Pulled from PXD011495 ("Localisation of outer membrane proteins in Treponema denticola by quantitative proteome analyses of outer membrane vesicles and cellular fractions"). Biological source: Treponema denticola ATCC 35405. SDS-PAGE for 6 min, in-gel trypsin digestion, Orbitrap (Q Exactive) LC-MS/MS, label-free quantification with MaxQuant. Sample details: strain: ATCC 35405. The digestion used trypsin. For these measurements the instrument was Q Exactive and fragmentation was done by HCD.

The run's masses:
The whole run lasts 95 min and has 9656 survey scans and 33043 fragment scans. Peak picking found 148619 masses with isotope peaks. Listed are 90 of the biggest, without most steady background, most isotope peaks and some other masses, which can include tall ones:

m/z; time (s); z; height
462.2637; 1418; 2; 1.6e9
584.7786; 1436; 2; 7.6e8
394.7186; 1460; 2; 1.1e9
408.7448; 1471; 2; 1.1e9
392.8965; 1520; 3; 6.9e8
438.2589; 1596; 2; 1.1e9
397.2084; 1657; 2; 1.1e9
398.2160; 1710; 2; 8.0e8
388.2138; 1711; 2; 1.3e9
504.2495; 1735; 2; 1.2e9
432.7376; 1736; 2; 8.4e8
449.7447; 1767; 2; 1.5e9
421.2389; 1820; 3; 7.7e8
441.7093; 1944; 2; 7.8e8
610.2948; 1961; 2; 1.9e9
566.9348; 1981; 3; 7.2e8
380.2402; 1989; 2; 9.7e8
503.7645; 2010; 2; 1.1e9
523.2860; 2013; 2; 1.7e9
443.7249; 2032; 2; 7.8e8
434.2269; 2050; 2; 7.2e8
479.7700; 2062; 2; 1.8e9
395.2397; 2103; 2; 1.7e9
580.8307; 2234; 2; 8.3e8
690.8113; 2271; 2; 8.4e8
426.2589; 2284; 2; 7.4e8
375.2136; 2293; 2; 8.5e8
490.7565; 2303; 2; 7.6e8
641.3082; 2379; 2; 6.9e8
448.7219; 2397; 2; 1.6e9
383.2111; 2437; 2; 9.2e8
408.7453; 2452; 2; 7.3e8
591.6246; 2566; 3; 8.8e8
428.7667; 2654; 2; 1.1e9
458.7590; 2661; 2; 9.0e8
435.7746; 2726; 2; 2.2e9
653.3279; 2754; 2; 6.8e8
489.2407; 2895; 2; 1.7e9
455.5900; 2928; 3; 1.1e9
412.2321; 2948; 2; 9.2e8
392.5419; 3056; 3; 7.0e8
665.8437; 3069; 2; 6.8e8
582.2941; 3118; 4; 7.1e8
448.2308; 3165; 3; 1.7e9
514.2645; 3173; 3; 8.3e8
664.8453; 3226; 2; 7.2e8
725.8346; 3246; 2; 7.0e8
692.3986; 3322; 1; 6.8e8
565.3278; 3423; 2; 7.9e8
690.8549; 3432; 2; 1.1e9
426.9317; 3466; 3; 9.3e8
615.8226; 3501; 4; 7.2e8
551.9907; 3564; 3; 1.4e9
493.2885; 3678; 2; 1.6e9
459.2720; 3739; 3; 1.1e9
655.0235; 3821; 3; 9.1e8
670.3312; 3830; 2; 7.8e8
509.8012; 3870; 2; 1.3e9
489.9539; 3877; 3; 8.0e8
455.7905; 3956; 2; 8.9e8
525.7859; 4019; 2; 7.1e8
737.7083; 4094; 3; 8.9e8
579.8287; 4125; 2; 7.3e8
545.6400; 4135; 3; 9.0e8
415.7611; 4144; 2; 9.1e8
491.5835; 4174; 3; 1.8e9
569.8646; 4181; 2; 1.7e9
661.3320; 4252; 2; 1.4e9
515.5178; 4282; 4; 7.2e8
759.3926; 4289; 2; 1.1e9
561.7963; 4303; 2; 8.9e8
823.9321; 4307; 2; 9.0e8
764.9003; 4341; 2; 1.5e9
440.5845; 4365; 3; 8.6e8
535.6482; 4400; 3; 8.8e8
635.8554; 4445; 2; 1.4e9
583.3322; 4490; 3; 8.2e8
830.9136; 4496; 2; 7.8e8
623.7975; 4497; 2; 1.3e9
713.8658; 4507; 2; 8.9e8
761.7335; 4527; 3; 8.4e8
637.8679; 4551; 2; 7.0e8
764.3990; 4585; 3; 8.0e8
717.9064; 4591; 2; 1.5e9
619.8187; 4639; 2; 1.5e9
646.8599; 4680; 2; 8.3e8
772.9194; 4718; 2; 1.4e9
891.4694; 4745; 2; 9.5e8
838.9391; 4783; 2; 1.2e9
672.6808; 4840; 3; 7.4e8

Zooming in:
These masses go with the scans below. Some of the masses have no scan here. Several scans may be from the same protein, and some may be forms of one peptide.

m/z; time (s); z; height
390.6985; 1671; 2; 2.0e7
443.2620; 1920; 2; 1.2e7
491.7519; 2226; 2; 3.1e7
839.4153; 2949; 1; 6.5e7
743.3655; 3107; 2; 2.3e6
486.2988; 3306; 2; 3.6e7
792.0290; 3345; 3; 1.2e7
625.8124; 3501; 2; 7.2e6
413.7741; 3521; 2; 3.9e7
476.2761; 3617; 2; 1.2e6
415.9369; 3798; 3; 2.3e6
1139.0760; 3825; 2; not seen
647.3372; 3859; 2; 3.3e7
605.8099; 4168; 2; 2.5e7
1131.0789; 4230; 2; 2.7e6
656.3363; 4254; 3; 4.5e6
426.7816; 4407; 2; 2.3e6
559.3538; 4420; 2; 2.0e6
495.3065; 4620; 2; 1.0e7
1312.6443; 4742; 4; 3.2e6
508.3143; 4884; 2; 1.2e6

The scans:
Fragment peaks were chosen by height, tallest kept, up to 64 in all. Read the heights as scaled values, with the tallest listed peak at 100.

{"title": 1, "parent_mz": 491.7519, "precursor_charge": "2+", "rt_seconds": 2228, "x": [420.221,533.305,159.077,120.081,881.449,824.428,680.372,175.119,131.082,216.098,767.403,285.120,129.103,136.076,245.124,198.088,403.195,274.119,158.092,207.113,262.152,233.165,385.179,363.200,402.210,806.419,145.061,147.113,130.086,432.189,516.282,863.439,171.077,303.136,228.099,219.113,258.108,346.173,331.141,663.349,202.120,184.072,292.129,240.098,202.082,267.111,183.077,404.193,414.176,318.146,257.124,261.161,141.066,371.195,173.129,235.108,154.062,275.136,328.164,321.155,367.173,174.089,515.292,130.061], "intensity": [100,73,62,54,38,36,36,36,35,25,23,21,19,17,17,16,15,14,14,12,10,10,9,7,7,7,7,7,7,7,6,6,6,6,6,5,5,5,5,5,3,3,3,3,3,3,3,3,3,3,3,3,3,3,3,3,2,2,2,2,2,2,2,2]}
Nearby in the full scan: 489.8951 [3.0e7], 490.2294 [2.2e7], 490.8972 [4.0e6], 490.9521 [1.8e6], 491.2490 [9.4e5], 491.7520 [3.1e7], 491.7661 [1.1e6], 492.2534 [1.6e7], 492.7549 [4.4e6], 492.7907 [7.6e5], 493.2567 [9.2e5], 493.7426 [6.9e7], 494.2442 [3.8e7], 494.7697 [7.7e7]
Proposed peptides: {"TGGSFLGTSR": 0.99}
Source protein: ATP-dependent 6-phosphofructokinase (pfk, Q73RM4)
Fragment ions: 175.119 is y1, 262.152 is y2, 363.200 is y3, 420.221 is y4, 533.305 is y5, 680.372 is y6, 767.403 is y7, 824.428 is y8, 881.449 is y9, 159.077 is b2, 216.098 is b3, 158.092 is y1-NH3, 245.124 is y2-NH3, 346.173 is y3-NH3, 402.210 is y4-H2O, 403.195 is y4-NH3, 515.292 is y5-H2O, 516.282 is y5-NH3, 663.349 is y6-NH3, 806.419 is y8-H2O, 863.439 is y9-H2O, 141.066 is b2-H2O, 198.088 is b3-H2O, 285.120 is b4-H2O, 432.189 is b5-H2O, 131.082 is a2, 145.061 is internal-GS, 184.072 is internal-GGS-H2O, 202.082 is internal-GGS, 207.113 is internal-SF-CO, 233.165 is internal-FL-CO, 235.108 is internal-SF, 261.161 is internal-FL, 274.119 is internal-GSF-H2O, 292.129 is internal-GSF, 120.081 is imm(F)

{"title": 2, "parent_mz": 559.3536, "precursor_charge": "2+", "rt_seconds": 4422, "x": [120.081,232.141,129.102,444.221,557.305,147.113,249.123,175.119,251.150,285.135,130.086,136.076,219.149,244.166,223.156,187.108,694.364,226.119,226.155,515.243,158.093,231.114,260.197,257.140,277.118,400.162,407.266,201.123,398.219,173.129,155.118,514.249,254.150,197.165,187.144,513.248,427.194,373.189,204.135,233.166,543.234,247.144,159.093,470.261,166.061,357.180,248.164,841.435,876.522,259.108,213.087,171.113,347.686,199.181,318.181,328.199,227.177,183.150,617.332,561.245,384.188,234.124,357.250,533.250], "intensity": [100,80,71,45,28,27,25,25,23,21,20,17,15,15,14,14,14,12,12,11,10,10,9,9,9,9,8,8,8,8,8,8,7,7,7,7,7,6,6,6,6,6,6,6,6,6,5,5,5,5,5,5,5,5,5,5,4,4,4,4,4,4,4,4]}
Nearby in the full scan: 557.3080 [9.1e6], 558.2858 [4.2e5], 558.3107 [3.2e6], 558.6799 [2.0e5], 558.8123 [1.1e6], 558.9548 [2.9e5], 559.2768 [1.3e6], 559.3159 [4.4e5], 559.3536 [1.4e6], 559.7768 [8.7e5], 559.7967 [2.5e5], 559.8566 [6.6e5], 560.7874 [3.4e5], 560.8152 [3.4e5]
Proposed peptides: {"KLADIGLFLK": 0.90}
Source protein: ATP-dependent 6-phosphofructokinase (pfk, Q73RM4)
Fragment ions: 147.113 is y1, 260.197 is y2, 407.266 is y3, 876.522 is y8, 129.102 is y1-H2O, 130.086 is y1-NH3, 120.081 is imm(F)

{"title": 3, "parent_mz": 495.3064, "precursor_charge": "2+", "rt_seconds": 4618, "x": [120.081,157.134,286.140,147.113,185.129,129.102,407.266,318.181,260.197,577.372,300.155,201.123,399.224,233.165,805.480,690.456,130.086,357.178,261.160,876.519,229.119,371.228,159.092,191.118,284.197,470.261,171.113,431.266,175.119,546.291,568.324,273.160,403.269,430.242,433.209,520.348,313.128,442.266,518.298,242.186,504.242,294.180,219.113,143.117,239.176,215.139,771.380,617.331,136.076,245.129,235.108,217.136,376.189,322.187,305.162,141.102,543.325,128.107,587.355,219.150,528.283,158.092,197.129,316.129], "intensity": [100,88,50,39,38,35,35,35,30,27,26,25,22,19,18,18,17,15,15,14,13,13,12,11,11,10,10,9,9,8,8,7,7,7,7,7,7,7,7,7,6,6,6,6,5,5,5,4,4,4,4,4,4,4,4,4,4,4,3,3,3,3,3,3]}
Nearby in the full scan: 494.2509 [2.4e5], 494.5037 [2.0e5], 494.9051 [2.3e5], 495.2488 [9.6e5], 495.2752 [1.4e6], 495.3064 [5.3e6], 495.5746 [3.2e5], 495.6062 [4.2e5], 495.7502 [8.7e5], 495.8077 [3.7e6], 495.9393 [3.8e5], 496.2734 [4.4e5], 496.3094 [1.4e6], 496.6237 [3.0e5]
Against scan 2, this peptide measures about 128.09 Da lighter. The peaks in common include that scan's y1, y2, y3 and y8.
Proposed peptides: {"LADIGLFLK": 0.99}
Source protein: ATP-dependent 6-phosphofructokinase (pfk, Q73RM4)
Fragment ions: 147.113 is y1, 260.197 is y2, 407.266 is y3, 520.348 is y4, 577.372 is y5, 690.456 is y6, 805.480 is y7, 876.519 is y8, 185.129 is b2, 300.155 is b3, 470.261 is b5, 129.102 is y1-H2O, 130.086 is y1-NH3, 242.186 is y2-H2O, 157.134 is a2, 442.266 is a5, 143.117 is internal-IG-CO, 171.113 is internal-IG, 201.123 is internal-DI-CO, 229.119 is internal-DI, 233.165 is internal-LF-CO, 261.160 is internal-LF, 284.197 is internal-IGL, 286.140 is internal-DIG, 318.181 is internal-GLF, 357.178 is internal-ADIG, 399.224 is internal-DIGL, 431.266 is internal-IGLF, 120.081 is imm(F)

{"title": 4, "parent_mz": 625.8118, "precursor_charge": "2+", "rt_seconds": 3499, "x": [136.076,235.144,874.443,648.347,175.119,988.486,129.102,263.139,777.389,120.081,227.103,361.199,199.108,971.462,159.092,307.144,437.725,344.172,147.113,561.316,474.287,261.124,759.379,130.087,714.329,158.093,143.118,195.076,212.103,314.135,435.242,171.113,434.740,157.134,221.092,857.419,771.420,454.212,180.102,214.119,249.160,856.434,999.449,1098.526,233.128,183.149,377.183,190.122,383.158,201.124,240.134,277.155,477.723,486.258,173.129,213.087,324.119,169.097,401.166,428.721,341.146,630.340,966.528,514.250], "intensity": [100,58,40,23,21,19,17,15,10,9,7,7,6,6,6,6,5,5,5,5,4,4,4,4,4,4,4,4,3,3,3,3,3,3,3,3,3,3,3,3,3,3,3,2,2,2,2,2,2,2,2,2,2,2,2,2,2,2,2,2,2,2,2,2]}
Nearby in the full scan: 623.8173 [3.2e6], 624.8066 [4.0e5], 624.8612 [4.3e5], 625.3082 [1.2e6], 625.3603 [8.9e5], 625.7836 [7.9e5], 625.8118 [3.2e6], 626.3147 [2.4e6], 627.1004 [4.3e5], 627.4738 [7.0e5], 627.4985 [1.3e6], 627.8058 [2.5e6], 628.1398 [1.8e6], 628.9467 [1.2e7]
Proposed peptides: {"YVNPESSLWR": 0.99}
Source protein: ATP-dependent 6-phosphofructokinase (pfk, Q73RM4)
Fragment ions: 175.119 is y1, 361.199 is y2, 474.287 is y3, 561.316 is y4, 648.347 is y5, 777.389 is y6, 874.443 is y7, 437.725 is y7++, 988.486 is y8, 263.139 is b2, 377.183 is b3, 158.093 is y1-NH3, 344.172 is y2-NH3, 630.340 is y5-H2O, 759.379 is y6-H2O, 856.434 is y7-H2O, 857.419 is y7-NH3, 428.721 is y7-H2O++, 971.462 is y8-NH3, 235.144 is a2, 173.129 is internal-SL-CO, 199.108 is internal-PE-CO, 201.124 is internal-SL, 212.103 is internal-NP, 214.119 is internal-VN, 227.103 is internal-PE, 314.135 is internal-PES, 341.146 is internal-NPE, 401.166 is internal-PESS, 514.250 is internal-PESSL, 136.076 is imm(Y), 159.092 is imm(W)

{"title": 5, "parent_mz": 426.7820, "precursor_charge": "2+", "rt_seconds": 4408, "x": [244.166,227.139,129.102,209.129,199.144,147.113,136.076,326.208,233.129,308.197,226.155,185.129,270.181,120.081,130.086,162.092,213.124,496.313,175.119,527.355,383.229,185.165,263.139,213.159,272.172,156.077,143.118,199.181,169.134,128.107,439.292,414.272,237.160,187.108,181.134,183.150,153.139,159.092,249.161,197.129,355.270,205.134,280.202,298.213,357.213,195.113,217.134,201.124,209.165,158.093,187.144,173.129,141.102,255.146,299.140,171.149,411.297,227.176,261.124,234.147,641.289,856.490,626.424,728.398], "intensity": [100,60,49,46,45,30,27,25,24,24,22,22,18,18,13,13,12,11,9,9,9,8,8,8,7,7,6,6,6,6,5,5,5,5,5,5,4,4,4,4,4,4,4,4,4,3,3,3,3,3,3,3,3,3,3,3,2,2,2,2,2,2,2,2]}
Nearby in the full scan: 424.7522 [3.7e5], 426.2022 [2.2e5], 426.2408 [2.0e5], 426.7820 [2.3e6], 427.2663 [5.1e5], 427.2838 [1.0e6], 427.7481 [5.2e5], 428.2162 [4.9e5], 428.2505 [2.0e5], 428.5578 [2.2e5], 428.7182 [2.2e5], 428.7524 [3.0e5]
Proposed peptides: {"[+26.0157]-ISVIGIPK": 0.90}
Source protein: ATP-dependent 6-phosphofructokinase (pfk, Q73RM4)
Fragment ions: 147.113 is y1, 244.166 is y2, 414.272 is y4, 527.355 is y5, 626.424 is y6, 227.139 is b2, 326.208 is b3, 439.292 is b4, 496.313 is b5, 129.102 is y1-H2O, 130.086 is y1-NH3, 226.155 is y2-H2O, 209.129 is b2-H2O, 308.197 is b3-H2O, 199.144 is a2, 298.213 is a3, 411.297 is a4, 185.165 is internal-VI-CO, 187.108 is internal-SV, 213.159 is internal-VI, 270.181 is internal-VIG, 357.213 is internal-SVIG

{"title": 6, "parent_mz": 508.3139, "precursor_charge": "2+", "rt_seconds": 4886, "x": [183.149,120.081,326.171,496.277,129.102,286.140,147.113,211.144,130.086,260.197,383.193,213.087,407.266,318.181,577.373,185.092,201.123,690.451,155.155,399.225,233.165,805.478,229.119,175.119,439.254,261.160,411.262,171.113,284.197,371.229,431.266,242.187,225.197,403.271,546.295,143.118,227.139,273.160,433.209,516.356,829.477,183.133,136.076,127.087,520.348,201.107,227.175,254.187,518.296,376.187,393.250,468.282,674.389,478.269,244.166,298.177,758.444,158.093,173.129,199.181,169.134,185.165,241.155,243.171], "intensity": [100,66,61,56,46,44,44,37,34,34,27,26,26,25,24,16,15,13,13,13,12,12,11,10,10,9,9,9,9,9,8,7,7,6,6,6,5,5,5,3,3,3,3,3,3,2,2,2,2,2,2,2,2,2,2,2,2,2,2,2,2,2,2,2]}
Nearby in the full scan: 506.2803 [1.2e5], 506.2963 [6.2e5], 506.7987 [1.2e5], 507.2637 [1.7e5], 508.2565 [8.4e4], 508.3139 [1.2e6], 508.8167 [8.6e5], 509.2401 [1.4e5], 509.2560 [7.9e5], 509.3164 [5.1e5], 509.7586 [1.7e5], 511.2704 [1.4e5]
Relative to scan 3, this peptide measures about 26.01 Da heavier. The peaks in common include that scan's y1, y2, y3, y4, y5, y6 and y7. Moved by the same mass: scan 3's b2 to 211.144, b3 to 326.171, b5 to 496.277.
Proposed peptides: {"[+26.0157]-LADIGLFLK": 0.90}
Source protein: ATP-dependent 6-phosphofructokinase (pfk, Q73RM4)
Fragment ions: 147.113 is y1, 260.197 is y2, 407.266 is y3, 520.348 is y4, 577.373 is y5, 690.451 is y6, 805.478 is y7, 211.144 is b2, 326.171 is b3, 439.254 is b4, 496.277 is b5, 129.102 is y1-H2O, 130.086 is y1-NH3, 242.187 is y2-H2O, 243.171 is y2-NH3, 478.269 is b5-H2O, 183.149 is a2, 298.177 is a3, 411.262 is a4, 468.282 is a5, 143.118 is internal-IG-CO, 171.113 is internal-IG, 201.123 is internal-DI-CO, 229.119 is internal-DI, 233.165 is internal-LF-CO, 261.160 is internal-LF, 284.197 is internal-IGL, 286.140 is internal-DIG, 318.181 is internal-GLF, 399.225 is internal-DIGL, 431.266 is internal-IGLF, 120.081 is imm(F)

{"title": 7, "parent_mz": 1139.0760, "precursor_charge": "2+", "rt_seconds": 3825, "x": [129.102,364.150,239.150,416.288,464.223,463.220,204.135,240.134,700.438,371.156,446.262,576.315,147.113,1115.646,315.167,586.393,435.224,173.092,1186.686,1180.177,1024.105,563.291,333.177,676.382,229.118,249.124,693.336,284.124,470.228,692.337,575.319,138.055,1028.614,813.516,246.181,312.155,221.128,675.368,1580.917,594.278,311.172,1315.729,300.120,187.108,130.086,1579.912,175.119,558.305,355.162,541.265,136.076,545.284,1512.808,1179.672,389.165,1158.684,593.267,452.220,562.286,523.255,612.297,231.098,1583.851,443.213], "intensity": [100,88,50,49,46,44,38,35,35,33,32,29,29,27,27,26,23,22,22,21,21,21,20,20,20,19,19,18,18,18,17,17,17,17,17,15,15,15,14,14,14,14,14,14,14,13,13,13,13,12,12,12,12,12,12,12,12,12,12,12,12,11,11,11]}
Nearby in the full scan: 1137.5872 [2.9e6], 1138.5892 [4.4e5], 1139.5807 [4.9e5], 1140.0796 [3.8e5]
Proposed peptides: {"ATESVAAANM[+15.9949]EASSQINGIGLVK": 0.99}
Source protein: ATP-dependent 6-phosphofructokinase (pfk, Q73RM4)
Fragment ions: 147.113 is y1, 246.181 is y2, 416.288 is y4, 586.393 is y6, 700.438 is y7, 813.516 is y8, 1028.614 is y10, 1115.646 is y11, 1186.686 is y12, 1315.729 is y13, 173.092 is b2, 389.165 is b4, 129.102 is y1-H2O, 130.086 is y1-NH3, 1512.808 is y15-CH4SO, 1583.851 is y16-CH4SO, 284.124 is b3-H2O, 371.156 is b4-H2O, 470.228 is b5-H2O, 541.265 is b6-H2O, 612.297 is b7-H2O

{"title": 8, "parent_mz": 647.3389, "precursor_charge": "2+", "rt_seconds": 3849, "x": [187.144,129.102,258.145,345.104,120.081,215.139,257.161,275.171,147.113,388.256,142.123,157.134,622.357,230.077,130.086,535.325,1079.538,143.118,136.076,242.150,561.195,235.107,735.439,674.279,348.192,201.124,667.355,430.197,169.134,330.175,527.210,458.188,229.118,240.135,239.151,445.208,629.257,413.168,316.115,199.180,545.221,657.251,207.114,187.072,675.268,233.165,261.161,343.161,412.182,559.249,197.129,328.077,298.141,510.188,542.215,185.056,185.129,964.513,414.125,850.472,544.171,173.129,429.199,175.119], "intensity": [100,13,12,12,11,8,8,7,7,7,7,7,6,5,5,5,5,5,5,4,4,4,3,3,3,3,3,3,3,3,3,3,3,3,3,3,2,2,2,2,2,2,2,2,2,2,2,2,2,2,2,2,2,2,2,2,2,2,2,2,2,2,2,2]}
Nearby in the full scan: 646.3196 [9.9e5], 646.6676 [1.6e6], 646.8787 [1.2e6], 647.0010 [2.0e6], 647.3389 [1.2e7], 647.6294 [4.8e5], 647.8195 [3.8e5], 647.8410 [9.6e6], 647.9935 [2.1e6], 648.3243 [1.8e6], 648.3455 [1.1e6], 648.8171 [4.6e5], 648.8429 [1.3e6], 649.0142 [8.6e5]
Proposed peptides: {"TIDNDLSFIQK": 0.99}
Source protein: ATP-dependent 6-phosphofructokinase (pfk, Q73RM4)
Fragment ions: 147.113 is y1, 275.171 is y2, 388.256 is y3, 535.325 is y4, 622.357 is y5, 735.439 is y6, 850.472 is y7, 964.513 is y8, 1079.538 is y9, 215.139 is b2, 129.102 is y1-H2O, 130.086 is y1-NH3, 257.161 is y2-H2O, 258.145 is y2-NH3, 197.129 is b2-H2O, 542.215 is b5-NH3, 187.144 is a2, 173.129 is internal-LS-CO, 201.124 is internal-LS, 207.114 is internal-SF-CO, 229.118 is internal-ID, 230.077 is internal-DN, 233.165 is internal-FI-CO, 235.107 is internal-SF, 242.150 is internal-IQ, 261.161 is internal-FI, 343.161 is internal-IDN, 345.104 is internal-DND, 348.192 is internal-LSF, 458.188 is internal-IDND, 120.081 is imm(F)

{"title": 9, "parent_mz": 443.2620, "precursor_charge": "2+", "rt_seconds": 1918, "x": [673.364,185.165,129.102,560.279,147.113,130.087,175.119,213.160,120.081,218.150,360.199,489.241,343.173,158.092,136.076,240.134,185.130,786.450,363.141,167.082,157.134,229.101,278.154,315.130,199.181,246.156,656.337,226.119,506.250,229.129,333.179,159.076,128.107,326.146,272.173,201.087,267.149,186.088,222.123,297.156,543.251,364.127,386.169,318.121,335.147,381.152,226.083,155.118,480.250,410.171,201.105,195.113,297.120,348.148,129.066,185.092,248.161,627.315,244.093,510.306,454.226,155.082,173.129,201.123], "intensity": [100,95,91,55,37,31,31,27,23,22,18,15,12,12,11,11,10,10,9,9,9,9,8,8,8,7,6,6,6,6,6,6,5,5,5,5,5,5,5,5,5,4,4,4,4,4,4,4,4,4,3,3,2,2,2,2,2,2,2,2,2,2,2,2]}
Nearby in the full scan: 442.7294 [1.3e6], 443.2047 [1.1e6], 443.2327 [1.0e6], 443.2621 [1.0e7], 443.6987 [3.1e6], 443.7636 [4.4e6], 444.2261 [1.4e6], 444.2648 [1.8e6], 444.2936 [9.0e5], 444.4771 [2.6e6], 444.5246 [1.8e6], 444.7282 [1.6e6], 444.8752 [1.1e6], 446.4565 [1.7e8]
Proposed peptides: {"VIIAENAR": 0.99}
Source protein: Cell shape determination protein CcmA (TDE_0111, Q73RH7)
Fragment ions: 175.119 is y1, 246.156 is y2, 360.199 is y3, 489.241 is y4, 560.279 is y5, 673.364 is y6, 786.450 is y7, 213.160 is b2, 158.092 is y1-NH3, 229.129 is y2-NH3, 343.173 is y3-NH3, 543.251 is y5-NH3, 656.337 is y6-NH3, 185.165 is a2, 157.134 is internal-IA-CO, 185.130 is internal-IA, 186.088 is internal-NA, 201.087 is internal-AE, 226.083 is internal-EN-H2O, 244.093 is internal-EN, 297.120 is internal-AEN-H2O, 315.130 is internal-AEN, 386.169 is internal-AENA

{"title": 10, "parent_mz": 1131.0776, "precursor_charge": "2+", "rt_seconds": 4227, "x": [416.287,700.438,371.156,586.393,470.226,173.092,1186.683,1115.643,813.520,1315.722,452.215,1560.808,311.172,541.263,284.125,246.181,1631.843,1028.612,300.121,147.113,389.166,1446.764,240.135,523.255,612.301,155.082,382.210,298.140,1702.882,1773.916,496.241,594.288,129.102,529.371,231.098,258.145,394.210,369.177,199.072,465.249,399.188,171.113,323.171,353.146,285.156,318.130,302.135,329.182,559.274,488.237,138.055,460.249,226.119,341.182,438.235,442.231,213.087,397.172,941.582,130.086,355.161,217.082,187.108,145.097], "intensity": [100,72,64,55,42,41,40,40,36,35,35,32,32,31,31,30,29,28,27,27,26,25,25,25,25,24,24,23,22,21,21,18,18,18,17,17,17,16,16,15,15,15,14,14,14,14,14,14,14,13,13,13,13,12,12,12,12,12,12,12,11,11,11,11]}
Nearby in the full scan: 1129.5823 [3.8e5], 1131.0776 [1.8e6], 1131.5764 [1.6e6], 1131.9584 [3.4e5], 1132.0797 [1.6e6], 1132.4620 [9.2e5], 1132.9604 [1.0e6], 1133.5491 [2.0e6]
Compared with scan 7, this peptide measures about 16.00 Da lighter. Shared peaks include scan 7's y4, y6, y7, y8, y10, y11, y12 and y13.
Proposed peptides: {"ATESVAAANMEASSQINGIGLVK": 0.99}
Source protein: ATP-dependent 6-phosphofructokinase (pfk, Q73RM4)
Fragment ions: 147.113 is y1, 246.181 is y2, 416.287 is y4, 529.371 is y5, 586.393 is y6, 700.438 is y7, 813.520 is y8, 941.582 is y9, 1028.612 is y10, 1115.643 is y11, 1186.683 is y12, 1315.722 is y13, 1446.764 is y14, 1560.808 is y15, 1631.843 is y16, 1702.882 is y17, 1773.916 is y18, 173.092 is b2, 302.135 is b3, 389.166 is b4, 488.237 is b5, 559.274 is b6, 129.102 is y1-H2O, 130.086 is y1-NH3, 155.082 is b2-H2O, 284.125 is b3-H2O, 371.156 is b4-H2O, 470.226 is b5-H2O, 541.263 is b6-H2O, 612.301 is b7-H2O, 145.097 is a2, 171.113 is internal-VA, 187.108 is internal-SV, 199.072 is internal-ES-H2O, 213.087 is internal-TE-H2O, 217.082 is internal-ES, 231.098 is internal-TE, 240.135 is internal-SVA-H2O, 258.145 is internal-SVA, 285.156 is internal-ING, 300.121 is internal-TES-H2O, 311.172 is internal-SQI-H2O, 318.130 is internal-TES, 329.182 is internal-SQI

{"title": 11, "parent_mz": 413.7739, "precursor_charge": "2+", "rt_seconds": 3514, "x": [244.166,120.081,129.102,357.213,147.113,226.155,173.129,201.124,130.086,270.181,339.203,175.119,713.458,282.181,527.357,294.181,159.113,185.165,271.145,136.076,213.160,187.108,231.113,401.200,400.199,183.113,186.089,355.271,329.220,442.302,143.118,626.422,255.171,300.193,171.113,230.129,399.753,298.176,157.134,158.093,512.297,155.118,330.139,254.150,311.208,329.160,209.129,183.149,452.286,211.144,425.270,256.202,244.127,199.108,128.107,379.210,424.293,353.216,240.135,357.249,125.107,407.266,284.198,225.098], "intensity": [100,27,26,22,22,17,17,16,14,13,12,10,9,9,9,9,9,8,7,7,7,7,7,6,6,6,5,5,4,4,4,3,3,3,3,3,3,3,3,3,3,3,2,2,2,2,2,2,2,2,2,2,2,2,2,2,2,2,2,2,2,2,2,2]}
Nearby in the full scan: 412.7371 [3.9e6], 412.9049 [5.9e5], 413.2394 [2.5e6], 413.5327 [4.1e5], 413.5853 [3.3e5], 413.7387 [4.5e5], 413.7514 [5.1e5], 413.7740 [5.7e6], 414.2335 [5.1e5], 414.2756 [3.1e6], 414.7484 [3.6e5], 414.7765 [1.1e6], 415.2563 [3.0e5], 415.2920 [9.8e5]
Against scan 5, the neutral mass is about 26.02 Da lighter. Recurring here: that scan's y1, y2, y5 and y6. Moved by the same mass: that scan's b2 to 201.124, b3 to 300.193.
Proposed peptides: {"ISVIGIPK": 0.99}
Source protein: ATP-dependent 6-phosphofructokinase (pfk, Q73RM4)
Fragment ions: 147.113 is y1, 244.166 is y2, 357.249 is y3, 527.357 is y5, 626.422 is y6, 713.458 is y7, 201.124 is b2, 300.193 is b3, 129.102 is y1-H2O, 130.086 is y1-NH3, 226.155 is y2-H2O, 183.113 is b2-H2O, 282.181 is b3-H2O, 452.286 is b5-H2O, 173.129 is a2, 143.118 is internal-IG-CO, 159.113 is internal-SV-CO, 171.113 is internal-IG, 183.149 is internal-IP-CO, 185.165 is internal-VI-CO, 187.108 is internal-SV, 211.144 is internal-IP, 213.160 is internal-VI, 270.181 is internal-VIG, 284.198 is internal-IGI, 357.213 is internal-SVIG

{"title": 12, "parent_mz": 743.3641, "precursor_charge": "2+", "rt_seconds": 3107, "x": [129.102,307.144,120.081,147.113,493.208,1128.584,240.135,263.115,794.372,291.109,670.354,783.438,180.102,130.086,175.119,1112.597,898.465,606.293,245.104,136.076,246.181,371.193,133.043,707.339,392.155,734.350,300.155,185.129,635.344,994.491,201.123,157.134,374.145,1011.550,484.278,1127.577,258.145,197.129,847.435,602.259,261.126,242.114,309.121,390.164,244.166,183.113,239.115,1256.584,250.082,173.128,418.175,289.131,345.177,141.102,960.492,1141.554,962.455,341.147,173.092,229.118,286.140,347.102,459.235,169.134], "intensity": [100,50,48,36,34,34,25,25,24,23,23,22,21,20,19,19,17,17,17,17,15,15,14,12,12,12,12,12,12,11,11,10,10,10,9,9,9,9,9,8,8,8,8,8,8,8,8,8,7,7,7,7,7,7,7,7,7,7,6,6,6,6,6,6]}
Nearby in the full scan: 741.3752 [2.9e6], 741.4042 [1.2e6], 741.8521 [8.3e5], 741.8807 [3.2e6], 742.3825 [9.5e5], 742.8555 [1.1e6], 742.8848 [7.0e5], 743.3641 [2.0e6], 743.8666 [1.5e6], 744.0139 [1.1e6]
Proposed peptides: {"KTDFSISTLGEC[+57.0215]K": 0.99}
Source protein: ATP-dependent 6-phosphofructokinase (pfk, Q73RM4)
Fragment ions: 147.113 is y1, 307.144 is y2, 493.208 is y4, 606.293 is y5, 707.339 is y6, 794.372 is y7, 994.491 is y9, 1141.554 is y10, 1256.584 is y11, 345.177 is b3, 129.102 is y1-H2O, 130.086 is y1-NH3, 289.131 is y2-H2O, 418.175 is y3-H2O, 300.155 is internal-LGE, 347.102 is internal-GEC[+57.0215], 120.081 is imm(F), 133.043 is imm(C(cam))

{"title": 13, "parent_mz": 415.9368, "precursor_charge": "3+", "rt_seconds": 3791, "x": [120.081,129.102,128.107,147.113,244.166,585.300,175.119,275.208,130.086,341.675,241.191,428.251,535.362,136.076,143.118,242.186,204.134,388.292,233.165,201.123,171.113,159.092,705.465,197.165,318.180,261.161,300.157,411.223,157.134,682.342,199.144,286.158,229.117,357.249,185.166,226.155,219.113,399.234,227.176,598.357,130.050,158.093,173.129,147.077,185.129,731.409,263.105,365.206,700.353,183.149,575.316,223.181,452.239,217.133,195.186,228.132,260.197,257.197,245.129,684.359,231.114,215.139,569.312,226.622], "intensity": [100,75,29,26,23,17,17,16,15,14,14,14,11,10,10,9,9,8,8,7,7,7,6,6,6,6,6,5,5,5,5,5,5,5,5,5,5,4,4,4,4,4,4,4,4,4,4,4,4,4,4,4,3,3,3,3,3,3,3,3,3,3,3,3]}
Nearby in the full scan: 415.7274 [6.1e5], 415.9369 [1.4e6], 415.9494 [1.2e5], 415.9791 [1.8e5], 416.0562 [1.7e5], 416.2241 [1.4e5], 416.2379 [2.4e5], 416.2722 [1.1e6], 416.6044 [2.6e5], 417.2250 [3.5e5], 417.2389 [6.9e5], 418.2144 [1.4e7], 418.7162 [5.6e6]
Relative to scan 2, the neutral mass is about 128.10 Da heavier. Shared peaks include scan 2's y1. Moved by the same mass: that scan's y2 to 388.292 (y3 here), y3 to 535.362 (y4 here).
Proposed peptides: {"KLADIGLFLKK": 0.99}
Source protein: ATP-dependent 6-phosphofructokinase (pfk, Q73RM4)
Fragment ions: 147.113 is y1, 275.208 is y2, 388.292 is y3, 535.362 is y4, 705.465 is y6, 242.186 is b2, 428.251 is b4, 598.357 is b6, 129.102 is y1-H2O, 130.086 is y1-NH3, 257.197 is y2-H2O, 411.223 is b4-NH3, 300.157 is internal-LAD, 318.180 is internal-GLF, 120.081 is imm(F)

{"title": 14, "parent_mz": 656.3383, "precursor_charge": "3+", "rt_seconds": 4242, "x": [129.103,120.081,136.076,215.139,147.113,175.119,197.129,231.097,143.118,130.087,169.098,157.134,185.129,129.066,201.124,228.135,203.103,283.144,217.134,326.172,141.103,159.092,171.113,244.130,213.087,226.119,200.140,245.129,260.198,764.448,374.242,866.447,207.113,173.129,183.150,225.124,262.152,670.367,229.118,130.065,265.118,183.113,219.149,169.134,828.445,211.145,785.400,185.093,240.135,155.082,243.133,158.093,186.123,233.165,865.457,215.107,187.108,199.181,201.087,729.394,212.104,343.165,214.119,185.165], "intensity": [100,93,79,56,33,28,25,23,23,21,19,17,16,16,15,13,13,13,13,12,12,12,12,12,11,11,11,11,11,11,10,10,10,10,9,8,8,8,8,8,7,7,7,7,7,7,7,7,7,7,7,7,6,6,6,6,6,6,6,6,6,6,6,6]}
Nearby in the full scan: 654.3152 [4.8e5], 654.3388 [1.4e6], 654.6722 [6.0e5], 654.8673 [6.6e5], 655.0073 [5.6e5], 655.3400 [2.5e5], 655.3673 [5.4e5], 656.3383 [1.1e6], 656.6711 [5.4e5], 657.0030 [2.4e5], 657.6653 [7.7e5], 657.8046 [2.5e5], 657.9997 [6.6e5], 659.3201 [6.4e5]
Proposed peptides: {"EITEYFDKIGM[+15.9949]HINLK": 0.90}
Source protein: ATP-dependent 6-phosphofructokinase (pfk, Q73RM4)
Fragment ions: 147.113 is y1, 260.198 is y2, 374.242 is y3, 828.445 is y7, 243.133 is b2, 129.103 is y1-H2O, 130.087 is y1-NH3, 764.448 is y7-CH4SO, 225.124 is b2-H2O, 326.172 is b3-H2O, 215.139 is a2, 120.081 is imm(F), 136.076 is imm(Y)

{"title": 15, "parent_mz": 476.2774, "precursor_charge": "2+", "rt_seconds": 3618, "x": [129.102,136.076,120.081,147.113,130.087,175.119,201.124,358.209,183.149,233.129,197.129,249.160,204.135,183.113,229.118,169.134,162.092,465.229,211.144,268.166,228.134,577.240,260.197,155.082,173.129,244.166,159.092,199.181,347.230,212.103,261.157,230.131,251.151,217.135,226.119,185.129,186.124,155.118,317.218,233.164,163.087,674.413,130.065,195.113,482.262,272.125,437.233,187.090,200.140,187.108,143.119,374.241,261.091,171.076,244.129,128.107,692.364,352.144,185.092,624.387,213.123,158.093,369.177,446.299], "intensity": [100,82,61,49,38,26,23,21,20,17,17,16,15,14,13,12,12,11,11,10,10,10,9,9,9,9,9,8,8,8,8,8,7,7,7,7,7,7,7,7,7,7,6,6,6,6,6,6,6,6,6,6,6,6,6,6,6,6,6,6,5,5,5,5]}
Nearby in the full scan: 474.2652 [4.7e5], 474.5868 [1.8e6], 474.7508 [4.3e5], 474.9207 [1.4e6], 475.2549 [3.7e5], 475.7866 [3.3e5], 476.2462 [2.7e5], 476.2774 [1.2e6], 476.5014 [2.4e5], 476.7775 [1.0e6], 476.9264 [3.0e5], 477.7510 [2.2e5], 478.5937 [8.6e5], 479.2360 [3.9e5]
Against scan 14, this peptide measures about 1015.45 Da lighter. Recurring here: that scan's y1, y2 and y3.
Proposed peptides: {"[+26.0157]-IGMHINLK": 0.90}
Source protein: ATP-dependent 6-phosphofructokinase (pfk, Q73RM4)
Fragment ions: 147.113 is y1, 260.197 is y2, 374.241 is y3, 244.166 is y4++, 624.387 is y5, 197.129 is b2, 465.229 is b4, 129.102 is y1-H2O, 130.087 is y1-NH3, 169.134 is a2, 437.233 is a4

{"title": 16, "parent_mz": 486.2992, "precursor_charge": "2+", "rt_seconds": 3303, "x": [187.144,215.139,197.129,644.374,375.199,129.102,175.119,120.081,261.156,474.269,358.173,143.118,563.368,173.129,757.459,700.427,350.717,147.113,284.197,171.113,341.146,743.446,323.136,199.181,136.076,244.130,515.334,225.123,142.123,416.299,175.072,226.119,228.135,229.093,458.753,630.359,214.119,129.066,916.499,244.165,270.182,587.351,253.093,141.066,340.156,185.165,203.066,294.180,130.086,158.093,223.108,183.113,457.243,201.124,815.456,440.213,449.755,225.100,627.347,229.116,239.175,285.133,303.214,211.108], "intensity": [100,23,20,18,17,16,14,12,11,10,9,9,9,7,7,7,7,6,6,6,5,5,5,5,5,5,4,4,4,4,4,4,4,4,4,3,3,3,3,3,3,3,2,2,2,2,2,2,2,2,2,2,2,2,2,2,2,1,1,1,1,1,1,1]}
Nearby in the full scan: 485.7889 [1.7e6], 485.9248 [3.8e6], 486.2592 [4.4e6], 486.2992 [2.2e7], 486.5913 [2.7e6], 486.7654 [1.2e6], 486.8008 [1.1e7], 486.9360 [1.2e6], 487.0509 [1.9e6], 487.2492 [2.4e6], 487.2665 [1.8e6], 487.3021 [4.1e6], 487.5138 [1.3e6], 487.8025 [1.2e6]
Proposed peptides: {"TLIGLVNNK": 0.99}
Source protein: ATP-dependent 6-phosphofructokinase (pfk, Q73RM4)
Fragment ions: 147.113 is y1, 261.156 is y2, 375.199 is y3, 474.269 is y4, 587.351 is y5, 294.180 is y5++, 644.374 is y6, 757.459 is y7, 215.139 is b2, 129.102 is y1-H2O, 130.086 is y1-NH3, 244.130 is y2-NH3, 358.173 is y3-NH3, 457.243 is y4-NH3, 627.347 is y6-NH3, 197.129 is b2-H2O, 187.144 is a2, 143.118 is internal-IG-CO, 171.113 is internal-IG, 214.119 is internal-VN, 229.093 is internal-NN, 270.182 is internal-GLV, 284.197 is internal-LIG

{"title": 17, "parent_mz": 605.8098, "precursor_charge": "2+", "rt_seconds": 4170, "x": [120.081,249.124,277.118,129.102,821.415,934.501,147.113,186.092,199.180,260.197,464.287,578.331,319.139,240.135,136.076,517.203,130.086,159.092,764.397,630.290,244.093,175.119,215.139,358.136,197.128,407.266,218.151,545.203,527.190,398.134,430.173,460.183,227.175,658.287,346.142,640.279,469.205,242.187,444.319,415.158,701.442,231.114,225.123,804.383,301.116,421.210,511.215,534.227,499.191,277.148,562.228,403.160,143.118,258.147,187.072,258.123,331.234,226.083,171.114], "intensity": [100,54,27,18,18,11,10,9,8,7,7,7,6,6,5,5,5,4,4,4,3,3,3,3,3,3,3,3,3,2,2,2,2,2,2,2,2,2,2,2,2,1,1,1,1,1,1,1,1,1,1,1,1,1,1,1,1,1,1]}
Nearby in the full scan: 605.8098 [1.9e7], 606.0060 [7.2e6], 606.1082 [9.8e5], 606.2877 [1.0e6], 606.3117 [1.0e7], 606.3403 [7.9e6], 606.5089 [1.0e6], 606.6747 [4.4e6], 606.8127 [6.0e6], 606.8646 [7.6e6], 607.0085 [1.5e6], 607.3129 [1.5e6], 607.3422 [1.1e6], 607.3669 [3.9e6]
Proposed peptides: {"FELGGENGFLK": 0.99}
Source protein: ATP-dependent 6-phosphofructokinase (pfk, Q73RM4)
Fragment ions: 147.113 is y1, 260.197 is y2, 407.266 is y3, 464.287 is y4, 578.331 is y5, 764.397 is y7, 821.415 is y8, 934.501 is y9, 277.118 is b2, 129.102 is y1-H2O, 130.086 is y1-NH3, 242.187 is y2-H2O, 804.383 is y8-NH3, 249.124 is a2, 143.118 is internal-LG-CO, 171.114 is internal-LG, 187.072 is internal-GE, 226.083 is internal-EN-H2O, 244.093 is internal-EN, 301.116 is internal-GEN, 319.139 is internal-NGF, 358.136 is internal-GGEN, 120.081 is imm(F)

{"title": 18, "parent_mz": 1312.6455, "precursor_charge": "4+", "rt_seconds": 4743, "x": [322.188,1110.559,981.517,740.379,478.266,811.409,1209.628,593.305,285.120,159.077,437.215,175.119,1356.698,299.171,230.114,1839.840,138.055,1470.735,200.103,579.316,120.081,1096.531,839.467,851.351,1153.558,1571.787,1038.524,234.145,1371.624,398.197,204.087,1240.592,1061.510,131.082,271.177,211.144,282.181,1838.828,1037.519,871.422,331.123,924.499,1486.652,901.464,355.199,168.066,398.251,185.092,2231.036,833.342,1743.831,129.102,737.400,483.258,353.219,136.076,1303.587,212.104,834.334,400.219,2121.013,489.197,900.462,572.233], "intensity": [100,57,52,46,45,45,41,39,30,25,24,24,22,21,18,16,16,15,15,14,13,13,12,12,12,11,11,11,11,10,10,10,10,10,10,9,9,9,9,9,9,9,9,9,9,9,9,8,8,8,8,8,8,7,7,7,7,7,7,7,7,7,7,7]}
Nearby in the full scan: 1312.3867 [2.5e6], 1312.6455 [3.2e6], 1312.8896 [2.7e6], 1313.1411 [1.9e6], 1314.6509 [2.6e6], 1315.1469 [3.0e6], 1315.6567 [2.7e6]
Proposed peptides: unknown

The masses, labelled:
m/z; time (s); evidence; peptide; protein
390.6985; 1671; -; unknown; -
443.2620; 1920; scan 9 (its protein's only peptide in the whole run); VIIAENAR; Cell shape determination protein CcmA (Q73RH7) (rests on one peptide)
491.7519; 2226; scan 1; TGGSFLGTSR; pfk
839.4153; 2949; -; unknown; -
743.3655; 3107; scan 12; KTDFSISTLGEC[+57.0215]K; pfk
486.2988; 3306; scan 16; TLIGLVNNK; pfk
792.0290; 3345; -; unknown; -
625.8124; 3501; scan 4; YVNPESSLWR; pfk
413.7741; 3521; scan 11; ISVIGIPK; pfk
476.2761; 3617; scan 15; [+26.0157]-IGMHINLK; pfk
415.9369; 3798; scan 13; KLADIGLFLKK; pfk
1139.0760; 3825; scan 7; ATESVAAANM[+15.9949]EASSQINGIGLVK; pfk
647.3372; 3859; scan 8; TIDNDLSFIQK; pfk
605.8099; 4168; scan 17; FELGGENGFLK; pfk
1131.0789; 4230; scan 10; ATESVAAANMEASSQINGIGLVK; pfk
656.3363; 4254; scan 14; EITEYFDKIGM[+15.9949]HINLK; pfk
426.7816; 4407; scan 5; [+26.0157]-ISVIGIPK; pfk
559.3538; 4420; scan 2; KLADIGLFLK; pfk
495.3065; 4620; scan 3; LADIGLFLK; pfk
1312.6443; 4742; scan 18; unknown; -
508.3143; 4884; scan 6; [+26.0157]-LADIGLFLK; pfk

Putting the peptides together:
- Scans 1, 2, 3, 4, 5, 6, 7, 8, 10, 11, 12, 13, 14, 15, 16 and 17: 13 peptides of ATP-dependent 6-phosphofructokinase (pfk, Q73RM4). These scans cover residues 3-15, 143-152, 199-217, 228-250, 280-290, 328-354, 393-401 and 416-425 of its 438 residues.